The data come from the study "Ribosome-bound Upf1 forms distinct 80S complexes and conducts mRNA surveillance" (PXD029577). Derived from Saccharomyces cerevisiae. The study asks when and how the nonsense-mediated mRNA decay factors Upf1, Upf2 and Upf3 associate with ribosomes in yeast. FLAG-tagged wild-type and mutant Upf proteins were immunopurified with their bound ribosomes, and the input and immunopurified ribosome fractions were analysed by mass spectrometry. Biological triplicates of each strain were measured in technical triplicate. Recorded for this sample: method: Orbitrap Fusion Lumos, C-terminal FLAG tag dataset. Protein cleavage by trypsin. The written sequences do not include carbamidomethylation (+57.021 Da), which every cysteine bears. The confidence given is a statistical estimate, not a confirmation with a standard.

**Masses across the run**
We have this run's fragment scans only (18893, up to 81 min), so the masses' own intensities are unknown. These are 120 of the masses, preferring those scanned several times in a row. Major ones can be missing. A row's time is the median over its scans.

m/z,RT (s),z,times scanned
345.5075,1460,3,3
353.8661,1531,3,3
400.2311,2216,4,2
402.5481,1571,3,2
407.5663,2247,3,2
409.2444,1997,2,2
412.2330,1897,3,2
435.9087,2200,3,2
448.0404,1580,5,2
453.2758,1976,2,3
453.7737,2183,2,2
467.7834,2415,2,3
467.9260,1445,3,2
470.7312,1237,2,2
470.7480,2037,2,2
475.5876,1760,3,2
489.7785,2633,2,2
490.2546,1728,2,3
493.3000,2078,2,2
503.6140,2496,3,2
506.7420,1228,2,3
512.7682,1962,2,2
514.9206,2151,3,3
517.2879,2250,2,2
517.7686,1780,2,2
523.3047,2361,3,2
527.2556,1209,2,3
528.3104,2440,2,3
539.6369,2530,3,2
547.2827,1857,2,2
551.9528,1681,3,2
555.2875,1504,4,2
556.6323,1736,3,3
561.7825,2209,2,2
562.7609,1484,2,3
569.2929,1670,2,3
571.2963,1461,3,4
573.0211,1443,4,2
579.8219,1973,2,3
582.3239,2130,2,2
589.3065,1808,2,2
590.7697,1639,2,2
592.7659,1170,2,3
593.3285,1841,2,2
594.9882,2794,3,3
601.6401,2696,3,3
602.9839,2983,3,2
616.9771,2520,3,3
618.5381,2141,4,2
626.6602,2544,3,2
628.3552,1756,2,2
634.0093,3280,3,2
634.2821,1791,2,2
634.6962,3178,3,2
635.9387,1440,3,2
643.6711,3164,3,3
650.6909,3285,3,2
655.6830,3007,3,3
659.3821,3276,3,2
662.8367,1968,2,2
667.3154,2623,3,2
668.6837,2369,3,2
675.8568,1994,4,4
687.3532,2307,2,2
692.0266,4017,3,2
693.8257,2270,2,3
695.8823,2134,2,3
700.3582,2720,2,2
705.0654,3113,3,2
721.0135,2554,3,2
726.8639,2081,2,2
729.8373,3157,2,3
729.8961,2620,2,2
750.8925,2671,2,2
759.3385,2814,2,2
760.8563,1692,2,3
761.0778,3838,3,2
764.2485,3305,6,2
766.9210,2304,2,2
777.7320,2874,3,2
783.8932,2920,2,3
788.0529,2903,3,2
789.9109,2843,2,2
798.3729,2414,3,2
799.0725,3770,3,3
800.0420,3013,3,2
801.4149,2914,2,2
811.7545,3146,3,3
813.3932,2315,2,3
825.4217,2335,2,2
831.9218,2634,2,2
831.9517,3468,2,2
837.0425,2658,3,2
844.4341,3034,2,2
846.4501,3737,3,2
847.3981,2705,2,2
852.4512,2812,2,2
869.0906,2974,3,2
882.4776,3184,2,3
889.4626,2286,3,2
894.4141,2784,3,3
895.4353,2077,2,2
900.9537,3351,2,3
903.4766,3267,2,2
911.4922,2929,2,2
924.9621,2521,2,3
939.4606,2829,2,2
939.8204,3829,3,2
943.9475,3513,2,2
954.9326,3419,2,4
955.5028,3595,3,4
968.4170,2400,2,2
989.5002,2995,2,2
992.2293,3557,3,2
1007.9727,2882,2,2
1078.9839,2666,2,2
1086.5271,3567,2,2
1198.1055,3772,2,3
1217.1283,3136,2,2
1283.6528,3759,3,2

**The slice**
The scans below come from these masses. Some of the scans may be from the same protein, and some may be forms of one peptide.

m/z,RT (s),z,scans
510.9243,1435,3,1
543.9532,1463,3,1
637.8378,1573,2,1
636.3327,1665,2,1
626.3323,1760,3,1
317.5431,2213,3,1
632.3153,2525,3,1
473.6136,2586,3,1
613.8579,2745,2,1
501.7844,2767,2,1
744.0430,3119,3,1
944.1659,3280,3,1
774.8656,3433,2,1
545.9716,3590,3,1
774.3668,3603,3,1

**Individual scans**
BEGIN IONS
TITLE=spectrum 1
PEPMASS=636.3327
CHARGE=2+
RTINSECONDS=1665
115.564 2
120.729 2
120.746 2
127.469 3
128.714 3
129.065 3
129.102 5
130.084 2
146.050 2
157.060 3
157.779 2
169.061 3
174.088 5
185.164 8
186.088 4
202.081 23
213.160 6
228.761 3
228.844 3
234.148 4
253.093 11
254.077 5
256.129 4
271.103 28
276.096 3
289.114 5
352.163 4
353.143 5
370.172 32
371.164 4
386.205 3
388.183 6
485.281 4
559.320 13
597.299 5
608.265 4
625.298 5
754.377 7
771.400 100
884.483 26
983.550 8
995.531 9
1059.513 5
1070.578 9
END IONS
Match: NSSVIPDANGGLK [0.90]
Protein: rDNA transcriptional regulator POL5 (POL5, P39985)
Assignments: y6 559.320, y8 +PD 771.400, y8 2+ 386.205, y9 +I 884.483, y10 +V 983.550, y11 +S 1070.578, b2 +NS 202.081, b3 +S 289.114, b4 +V 388.183, y1-H2O 129.102, y1-NH3 130.084, y8-NH3 754.377, b3-H2O 271.103, b4-H2O 370.172, a2 174.088, VI-CO internal 185.164, AN internal 186.088, VI internal 213.160

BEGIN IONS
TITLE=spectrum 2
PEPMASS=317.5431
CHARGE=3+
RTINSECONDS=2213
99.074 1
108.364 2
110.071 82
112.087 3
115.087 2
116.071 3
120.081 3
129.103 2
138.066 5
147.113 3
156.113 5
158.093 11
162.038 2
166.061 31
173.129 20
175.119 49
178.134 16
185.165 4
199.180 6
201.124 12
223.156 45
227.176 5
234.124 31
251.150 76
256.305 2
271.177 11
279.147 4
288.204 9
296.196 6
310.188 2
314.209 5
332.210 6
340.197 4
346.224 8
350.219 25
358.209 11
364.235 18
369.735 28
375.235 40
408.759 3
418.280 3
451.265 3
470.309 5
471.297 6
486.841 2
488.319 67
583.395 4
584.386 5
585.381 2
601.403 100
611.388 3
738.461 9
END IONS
Match: VLHLLSLR [0.99]
Protein: Protein DSS4 (DSS4, P32601)
Assignments: y1 +R 175.119, y2 +L 288.204, y3 +S 375.235, y4 +L 488.319, y5 +L 601.403, y6 +H 738.461, y6 2+ 369.735, b3 +VLH 350.219, b6 2+ +LLS 332.210, y1-NH3 158.093, y2-NH3 271.177, y3-NH3 358.209, y4-H2O 470.309, y4-NH3 471.297, y5-H2O 583.395, a2 185.165, LS-CO internal 173.129, LL-CO internal 199.180, LS internal 201.124, LH-CO internal 223.156, LL internal 227.176, LH internal 251.150, LLS-H2O internal 296.196, LLS internal 314.209, LHL internal 364.235, HLLS internal 451.265, Imm-H 110.071, Imm-R-NH3 112.087

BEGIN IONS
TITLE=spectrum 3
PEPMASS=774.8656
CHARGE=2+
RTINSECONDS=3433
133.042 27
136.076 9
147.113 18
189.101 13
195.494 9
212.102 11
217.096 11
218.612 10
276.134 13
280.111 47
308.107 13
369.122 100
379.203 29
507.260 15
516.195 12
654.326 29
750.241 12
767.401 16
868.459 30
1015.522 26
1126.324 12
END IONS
Match: EPCFFTLFQTMK [0.99]
Protein: rDNA transcriptional regulator POL5 (POL5, P39985)
Assignments: y1 +K 147.113, y3 +TM 379.203, y4 +Q 507.260, y5 +F 654.326, y6 +L 767.401, y7 +T 868.459, y8 +F 1015.522, b3-H2O 369.122, b4-H2O 516.195, FQ internal 276.134, CF-CO internal 280.111, CF internal 308.107, Imm-C(cam) 133.042

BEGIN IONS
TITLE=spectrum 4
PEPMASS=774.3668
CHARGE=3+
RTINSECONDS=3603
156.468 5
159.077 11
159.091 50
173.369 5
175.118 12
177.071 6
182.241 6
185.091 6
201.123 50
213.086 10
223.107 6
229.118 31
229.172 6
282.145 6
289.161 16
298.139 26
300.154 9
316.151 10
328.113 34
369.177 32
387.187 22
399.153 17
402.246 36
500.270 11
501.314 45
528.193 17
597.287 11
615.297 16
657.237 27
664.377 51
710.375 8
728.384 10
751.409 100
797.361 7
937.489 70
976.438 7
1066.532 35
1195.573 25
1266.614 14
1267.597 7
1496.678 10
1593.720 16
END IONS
Match: DLSALDLPDDAEEWSYVLNR [0.99]
Protein: rDNA transcriptional regulator POL5 (POL5, P39985)
Assignments: y1 +R 175.118, y2 +N 289.161, y3 +L 402.246, y4 +V 501.314, y5 +Y 664.377, y6 +S 751.409, y7 +W 937.489, y8 +E 1066.532, y9 +E 1195.573, y10 +A 1266.614, y12 +DD 1496.678, y13 +P 1593.720, y13 2+ 797.361, b2 +DL 229.118, b3 +S 316.151, b4 +A 387.187, b5 +L 500.270, b6 +D 615.297, b7 +L 728.384, b3-H2O 298.139, b4-H2O 369.177, b6-H2O 597.287, b7-H2O 710.375, a2 201.123, SA internal 159.077, PD-CO internal 185.091, PD internal 213.086, ALD internal 300.154, PDD internal 328.113, PDDA internal 399.153, PDDAE internal 528.193, PDDAEE internal 657.237, Imm-W 159.091

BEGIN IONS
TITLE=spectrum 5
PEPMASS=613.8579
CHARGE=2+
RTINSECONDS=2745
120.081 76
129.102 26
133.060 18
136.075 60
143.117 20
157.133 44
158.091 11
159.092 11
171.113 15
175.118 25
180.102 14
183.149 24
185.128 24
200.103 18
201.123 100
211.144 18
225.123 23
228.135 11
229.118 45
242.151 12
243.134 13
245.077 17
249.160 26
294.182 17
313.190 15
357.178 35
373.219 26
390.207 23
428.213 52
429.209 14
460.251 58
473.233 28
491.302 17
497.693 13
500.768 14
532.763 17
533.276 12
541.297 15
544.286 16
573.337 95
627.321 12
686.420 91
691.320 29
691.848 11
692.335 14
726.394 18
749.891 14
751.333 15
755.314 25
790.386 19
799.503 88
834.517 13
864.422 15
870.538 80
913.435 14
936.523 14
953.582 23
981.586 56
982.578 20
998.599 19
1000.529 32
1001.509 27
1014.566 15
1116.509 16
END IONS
Match: DLQALILSPTR [0.99]
Protein: ATP-dependent RNA helicase FAL1 (FAL1, Q12099)
Assignments: y1 +R 175.118, y3 +PT 373.219, y4 +S 460.251, y5 +L 573.337, y6 +I 686.420, y7 +L 799.503, y8 +A 870.538, y9 +Q 998.599, b2 +DL 229.118, b3 +Q 357.178, b4 +A 428.213, b5 +L 541.297, y1-NH3 158.091, a2 201.123, AL-CO internal 157.133, AL internal 185.128, QA internal 200.103, LQ internal 242.151, LQA internal 313.190

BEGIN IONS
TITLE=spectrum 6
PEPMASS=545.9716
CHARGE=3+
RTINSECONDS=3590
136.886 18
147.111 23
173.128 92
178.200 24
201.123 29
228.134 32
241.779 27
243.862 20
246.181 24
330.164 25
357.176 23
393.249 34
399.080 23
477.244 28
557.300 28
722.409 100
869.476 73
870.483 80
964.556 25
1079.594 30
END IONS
Match: SLLNEPLFSEIFVK [0.99]
Protein: rDNA transcriptional regulator POL5 (POL5, P39985)
Assignments: y1 +K 147.111, y2 +V 246.181, y3 +F 393.249, y6 +SEI 722.409, y7 +F 869.476, b2 +SL 201.123, b5 +LNE 557.300, y8-H2O 964.556, a2 173.128, LN internal 228.134, SEI internal 330.164, LNE internal 357.176, y7 isotope 870.483

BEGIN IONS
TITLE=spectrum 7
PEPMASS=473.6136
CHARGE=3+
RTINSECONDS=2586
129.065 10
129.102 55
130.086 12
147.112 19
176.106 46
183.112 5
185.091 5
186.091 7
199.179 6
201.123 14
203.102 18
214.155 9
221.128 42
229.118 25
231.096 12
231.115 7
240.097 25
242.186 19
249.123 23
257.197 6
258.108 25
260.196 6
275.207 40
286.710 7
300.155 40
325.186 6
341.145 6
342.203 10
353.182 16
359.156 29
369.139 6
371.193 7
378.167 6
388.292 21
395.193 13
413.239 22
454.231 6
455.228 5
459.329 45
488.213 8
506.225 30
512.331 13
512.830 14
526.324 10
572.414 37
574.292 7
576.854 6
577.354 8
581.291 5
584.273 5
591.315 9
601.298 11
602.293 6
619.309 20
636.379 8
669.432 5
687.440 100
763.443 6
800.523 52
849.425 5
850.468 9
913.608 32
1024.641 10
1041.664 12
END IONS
Match: FTEQLIDLALKK [0.99]
Protein: rDNA transcriptional regulator POL5 (POL5, P39985)
Assignments: y1 +K 147.112, y2 +K 275.207, y3 +L 388.292, y4 +A 459.329, y5 +L 572.414, y5 2+ 286.710, y6 +D 687.440, y7 +I 800.523, y8 +L 913.608, y9 +Q 1041.664, y11 2+ +TE 636.379, b2 +FT 249.123, b3 +E 378.167, b4 +Q 506.225, b5 +L 619.309, y1-H2O 129.102, y1-NH3 130.086, y2-H2O 257.197, y6-H2O 669.432, y9-NH3 1024.641, y9-H2O 2+ 512.331, y10-H2O 2+ 576.854, b2-H2O 231.115, b4-H2O 488.213, b5-H2O 601.298, a2 221.128, a5 591.315, ID-CO internal 201.123, TE-CO internal 203.102, ID internal 229.118, TE internal 231.096, EQ-H2O internal 240.097, LK internal 242.186, EQ internal 258.108, DLA internal 300.155, TEQ-H2O internal 341.145, LID internal 342.203, EQL-H2O internal 353.182, TEQ internal 359.156, EQL internal 371.193, IDLA internal 413.239, y9-H2O 2+ isotope 512.830, y10-H2O 2+ isotope 577.354

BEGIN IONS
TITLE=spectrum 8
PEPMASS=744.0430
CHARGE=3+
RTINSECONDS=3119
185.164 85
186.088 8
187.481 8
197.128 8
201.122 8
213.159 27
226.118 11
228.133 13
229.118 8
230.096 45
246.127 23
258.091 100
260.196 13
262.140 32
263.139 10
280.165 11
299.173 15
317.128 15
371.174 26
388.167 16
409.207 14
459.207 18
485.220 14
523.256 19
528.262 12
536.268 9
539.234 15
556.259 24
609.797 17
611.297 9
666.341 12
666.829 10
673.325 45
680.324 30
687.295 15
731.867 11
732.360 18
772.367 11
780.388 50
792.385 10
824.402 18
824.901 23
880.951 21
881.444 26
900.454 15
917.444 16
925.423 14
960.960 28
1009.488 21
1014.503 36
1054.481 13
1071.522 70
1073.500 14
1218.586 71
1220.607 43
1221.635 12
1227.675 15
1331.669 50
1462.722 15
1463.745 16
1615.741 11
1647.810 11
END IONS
Match: LVPCLNAMLFGPHGSINFDK [0.99]
Protein: rDNA transcriptional regulator POL5 (POL5, P39985)
Assignments: y2 +DK 262.140, y3 +F 409.207, y4 +N 523.256, y7 +GSI 780.388, y8 +H 917.444, y9 +P 1014.503, y10 +G 1071.522, y10 2+ 536.268, y11 +F 1218.586, y11 2+ 609.797, y12 +L 1331.669, y12 2+ 666.341, y13 +M 1462.722, y13 2+ 731.867, y15 +NA 1647.810, y15 2+ 824.402, y16 2+ +L 880.951, y17 2+ +C 960.960, y18 2+ +P 1009.488, y18 3+ 673.325, b2 +LV 213.159, y10-NH3 1054.481, b8-H2O 881.444, a2 185.164, NA internal 186.088, VP internal 197.128, SI internal 201.122, LN internal 228.133, PC-CO internal 230.096, PC internal 258.091, LNA internal 299.173, NAM internal 317.128, PCL internal 371.174, CLN internal 388.167, PCLN internal 485.220, PCLNA internal 556.259, PCLNAM internal 687.295, y15 2+ isotope 824.901

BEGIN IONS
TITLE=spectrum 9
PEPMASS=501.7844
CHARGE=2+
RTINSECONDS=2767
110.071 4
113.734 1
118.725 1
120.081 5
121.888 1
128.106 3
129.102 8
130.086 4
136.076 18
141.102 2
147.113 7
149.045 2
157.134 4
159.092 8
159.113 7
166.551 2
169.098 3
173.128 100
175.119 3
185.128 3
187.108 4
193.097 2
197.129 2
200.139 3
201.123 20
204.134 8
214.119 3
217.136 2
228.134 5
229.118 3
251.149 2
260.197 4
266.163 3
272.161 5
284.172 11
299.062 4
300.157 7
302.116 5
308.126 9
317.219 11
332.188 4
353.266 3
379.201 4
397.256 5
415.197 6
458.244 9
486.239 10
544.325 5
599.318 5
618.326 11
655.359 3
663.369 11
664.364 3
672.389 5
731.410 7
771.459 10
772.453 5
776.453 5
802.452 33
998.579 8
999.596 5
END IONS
Match: SIALDWLGK [0.99]
Protein: Protein disulfide-isomerase MPD1 (MPD1, Q12404)
Assignments: y1 +K 147.113, y2 +G 204.134, y3 +L 317.219, y5 +DW 618.326, y6 +L 731.410, y7 +A 802.452, b2 +SI 201.123, b3 +A 272.161, y1-H2O 129.102, y1-NH3 130.086, y2-NH3 187.108, a2 173.128, IA-CO internal 157.134, IA internal 185.128, LD internal 229.118, ALD internal 300.157, DW internal 302.116, LDW internal 415.197, ALDW internal 486.239, Imm-W 159.092

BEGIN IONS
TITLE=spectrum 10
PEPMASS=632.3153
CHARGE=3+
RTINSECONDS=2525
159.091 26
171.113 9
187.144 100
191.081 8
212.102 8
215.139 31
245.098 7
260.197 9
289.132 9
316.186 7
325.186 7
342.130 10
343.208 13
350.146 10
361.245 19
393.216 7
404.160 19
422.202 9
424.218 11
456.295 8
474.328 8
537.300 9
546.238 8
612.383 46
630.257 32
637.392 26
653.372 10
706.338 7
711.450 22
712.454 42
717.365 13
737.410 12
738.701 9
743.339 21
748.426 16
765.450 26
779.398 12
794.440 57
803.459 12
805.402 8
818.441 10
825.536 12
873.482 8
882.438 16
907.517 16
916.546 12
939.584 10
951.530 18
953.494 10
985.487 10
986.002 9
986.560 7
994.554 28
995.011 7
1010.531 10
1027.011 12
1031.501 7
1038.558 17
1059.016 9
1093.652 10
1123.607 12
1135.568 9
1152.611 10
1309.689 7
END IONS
Match: CKDPEINSWQYLTLK [0.99]
Protein: rDNA transcriptional regulator POL5 (POL5, P39985)
Assignments: y2 +LK 260.197, y3 +T 361.245, y4 +L 474.328, y5 +Y 637.392, y6 +Q 765.450, y7 +W 951.530, y8 +S 1038.558, y9 +N 1152.611, b2 +CK 289.132, b3 +D 404.160, b5 +PE 630.257, b6 +I 743.339, y6-NH3 748.426, y9-NH3 1135.568, DPE internal 342.130, Imm-W 159.091
Further peaks fit a co-eluting peptide: GLGPNLVGVIPAR/2 at m/z 631.88, with b2 171.113, b4 325.186, y3 343.208, y4 456.295, y6 612.383, y7 711.450

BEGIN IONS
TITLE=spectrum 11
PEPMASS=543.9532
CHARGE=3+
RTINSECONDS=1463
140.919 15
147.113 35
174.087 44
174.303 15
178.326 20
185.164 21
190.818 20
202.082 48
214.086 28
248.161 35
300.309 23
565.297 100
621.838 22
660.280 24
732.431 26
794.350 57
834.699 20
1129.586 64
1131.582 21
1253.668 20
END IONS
Relative to scan 1, the neutral mass is about 358.19 Da heavier. Shared peaks include that scan's b2. Moved by the same mass, divided by the ion's charge: that scan's y8 to 1129.586 (y11 here), y8 2+ to 565.297 (y11 2+ here).
Match: NSSVIPDANGGLKETK [0.90]
Protein: rDNA transcriptional regulator POL5 (POL5, P39985)
Assignments: y1 +K 147.113, y2 +T 248.161, y7 732.431, y11 1129.586, y11 2+ 565.297, y12 2+ +I 621.838, b2 +NS 202.082, a2 174.087

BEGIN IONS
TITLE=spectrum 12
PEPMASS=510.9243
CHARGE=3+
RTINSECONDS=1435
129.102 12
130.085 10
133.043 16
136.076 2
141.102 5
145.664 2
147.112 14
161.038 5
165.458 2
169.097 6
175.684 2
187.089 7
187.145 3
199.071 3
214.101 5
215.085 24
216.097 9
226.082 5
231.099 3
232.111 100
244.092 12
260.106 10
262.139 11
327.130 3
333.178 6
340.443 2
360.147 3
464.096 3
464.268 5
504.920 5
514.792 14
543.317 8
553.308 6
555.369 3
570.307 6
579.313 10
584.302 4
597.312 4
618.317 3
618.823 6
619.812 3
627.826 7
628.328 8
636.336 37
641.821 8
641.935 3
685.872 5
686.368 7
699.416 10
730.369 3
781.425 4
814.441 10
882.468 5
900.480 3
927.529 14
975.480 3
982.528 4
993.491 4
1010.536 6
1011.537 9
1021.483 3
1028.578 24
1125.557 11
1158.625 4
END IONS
Match: CVNETLDRPLADK [0.99]
Protein: rDNA transcriptional regulator POL5 (POL5, P39985)
Assignments: y1 +K 147.112, y2 +D 262.139, y3 +A 333.178, y5 +PL 543.317, y6 +R 699.416, y7 +D 814.441, y8 +L 927.529, y8 2+ 464.268, y9 +T 1028.578, y9 2+ 514.792, y10 2+ +E 579.313, y11 2+ +N 636.336, y12 2+ +V 685.872, b2 +CV 260.106, y1-H2O 129.102, y1-NH3 130.085, y10-H2O 2+ 570.307, y11-NH3 2+ 627.826, a1 133.043, a2 232.111, precursor-H2O 3+ 504.920, NE-CO internal 216.097, NE-H2O internal 226.082, ET internal 231.099, NE internal 244.092, y11-NH3 2+ isotope 628.328, y12 2+ isotope 686.368

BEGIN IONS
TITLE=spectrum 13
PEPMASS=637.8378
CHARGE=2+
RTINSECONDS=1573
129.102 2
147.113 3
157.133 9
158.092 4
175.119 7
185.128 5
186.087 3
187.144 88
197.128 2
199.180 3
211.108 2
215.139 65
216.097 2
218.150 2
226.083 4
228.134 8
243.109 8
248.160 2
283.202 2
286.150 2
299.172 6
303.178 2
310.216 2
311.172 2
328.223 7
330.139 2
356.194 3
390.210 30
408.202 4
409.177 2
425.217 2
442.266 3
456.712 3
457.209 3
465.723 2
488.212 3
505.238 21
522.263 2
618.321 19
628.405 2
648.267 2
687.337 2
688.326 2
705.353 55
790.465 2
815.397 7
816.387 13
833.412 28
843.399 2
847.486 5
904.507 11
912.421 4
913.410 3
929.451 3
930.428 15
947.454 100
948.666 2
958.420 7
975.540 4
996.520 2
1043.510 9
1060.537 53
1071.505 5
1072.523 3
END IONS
Match: TLINQSIDSQR [0.99]
Protein: rDNA transcriptional regulator POL5 (POL5, P39985)
Assignments: y1 +R 175.119, y2 +Q 303.178, y3 +S 390.210, y4 +D 505.238, y5 +I 618.321, y6 +S 705.353, y7 +Q 833.412, y8 +N 947.454, y9 +I 1060.537, b2 +TL 215.139, b3 +I 328.223, b4 +N 442.266, y1-NH3 158.092, y2-NH3 286.150, y4-NH3 488.212, y6-H2O 687.337, y6-NH3 688.326, y7-H2O 815.397, y7-NH3 816.387, y7-H2O 2+ 408.202, y8-H2O 929.451, y8-NH3 930.428, y9-NH3 1043.510, y9-NH3 2+ 522.263, b2-H2O 197.128, b3-H2O 310.216, a2 187.144, QS internal 216.097, IN internal 228.134, NQ internal 243.109, NQS internal 330.139, INQ internal 356.194

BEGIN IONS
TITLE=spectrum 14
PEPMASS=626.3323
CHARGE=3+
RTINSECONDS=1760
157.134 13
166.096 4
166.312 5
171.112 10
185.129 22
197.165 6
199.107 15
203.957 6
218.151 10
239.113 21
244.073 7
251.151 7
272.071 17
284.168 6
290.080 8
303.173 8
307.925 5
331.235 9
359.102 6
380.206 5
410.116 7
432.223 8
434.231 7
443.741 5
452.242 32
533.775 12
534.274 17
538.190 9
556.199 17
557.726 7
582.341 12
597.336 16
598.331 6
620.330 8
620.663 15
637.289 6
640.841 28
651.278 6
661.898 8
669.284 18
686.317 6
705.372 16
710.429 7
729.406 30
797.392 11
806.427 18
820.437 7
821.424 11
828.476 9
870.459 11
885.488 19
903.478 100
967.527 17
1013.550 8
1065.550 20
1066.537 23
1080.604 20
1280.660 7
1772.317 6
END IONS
Match: HTSDDLKLEQLHELAK [0.99]
Protein: rDNA transcriptional regulator POL5 (POL5, P39985)
Assignments: y2 +AK 218.151, y3 +L 331.235, y5 +HE 597.336, y6 +L 710.429, y8 +EQ 967.527, y9 +L 1080.604, y15 2+ 870.459, b2 +HT 239.113, b5 +SDD 556.199, b6 +L 669.284, b7 +K 797.392, b11 1280.660, b5-H2O 538.190, b6-H2O 651.278, b14-H2O 2+ 821.424, precursor-H2O 3+ 620.330, precursor-NH3 3+ 620.663

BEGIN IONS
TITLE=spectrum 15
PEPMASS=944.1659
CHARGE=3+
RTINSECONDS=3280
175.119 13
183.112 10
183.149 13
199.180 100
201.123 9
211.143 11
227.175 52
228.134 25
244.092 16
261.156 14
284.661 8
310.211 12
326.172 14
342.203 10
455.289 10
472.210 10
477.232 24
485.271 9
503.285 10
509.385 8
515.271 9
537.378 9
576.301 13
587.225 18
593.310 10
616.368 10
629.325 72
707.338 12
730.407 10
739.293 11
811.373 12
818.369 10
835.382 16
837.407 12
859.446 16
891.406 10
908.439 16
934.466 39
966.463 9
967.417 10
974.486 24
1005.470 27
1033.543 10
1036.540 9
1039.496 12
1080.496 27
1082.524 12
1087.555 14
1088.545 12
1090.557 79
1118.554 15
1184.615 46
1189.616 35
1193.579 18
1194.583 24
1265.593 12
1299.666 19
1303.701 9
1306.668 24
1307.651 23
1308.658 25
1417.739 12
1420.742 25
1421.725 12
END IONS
Match: LILDIENSHVGDLINPLDENLENIK [0.90]
Protein: rDNA transcriptional regulator POL5 (POL5, P39985)
Assignments: y4 503.285, y5 +L 616.368, y6 +N 730.407, y7 +E 859.446, y8 +D 974.486, y9 +L 1087.555, y10 +P 1184.615, b2 +LI 227.175, b4 +LD 455.289, b12 1306.668, y4-H2O 485.271, a2 199.180, PLD internal 326.172, ILD internal 342.203

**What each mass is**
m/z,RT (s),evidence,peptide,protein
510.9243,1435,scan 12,CVNETLDRPLADK,POL5
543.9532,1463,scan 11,NSSVIPDANGGLKETK,POL5
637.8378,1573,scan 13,TLINQSIDSQR,POL5
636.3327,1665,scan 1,NSSVIPDANGGLK,POL5
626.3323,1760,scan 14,HTSDDLKLEQLHELAK,POL5
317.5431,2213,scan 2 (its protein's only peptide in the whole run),VLHLLSLR,DSS4 (rests on one peptide)
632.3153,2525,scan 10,CKDPEINSWQYLTLK,POL5
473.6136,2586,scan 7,FTEQLIDLALKK,POL5
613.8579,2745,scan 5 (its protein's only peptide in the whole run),DLQALILSPTR,FAL1 (rests on one peptide)
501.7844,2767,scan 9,SIALDWLGK,MPD1
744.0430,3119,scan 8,LVPCLNAMLFGPHGSINFDK,POL5
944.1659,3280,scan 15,LILDIENSHVGDLINPLDENLENIK,POL5
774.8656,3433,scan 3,EPCFFTLFQTMK,POL5
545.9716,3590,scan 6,SLLNEPLFSEIFVK,POL5
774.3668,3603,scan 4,DLSALDLPDDAEEWSYVLNR,POL5

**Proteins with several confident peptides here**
- Scans 1, 3, 4, 6, 7, 8, 10, 11, 12, 13, 14 and 15: 12 peptides of rDNA transcriptional regulator POL5 (POL5, P39985). These scans cover residues 31-50, 133-146, 159-170, 175-186, 262-277, 380-390, 415-434, 515-530, 548-587 and 894-906 of its 1022 residues.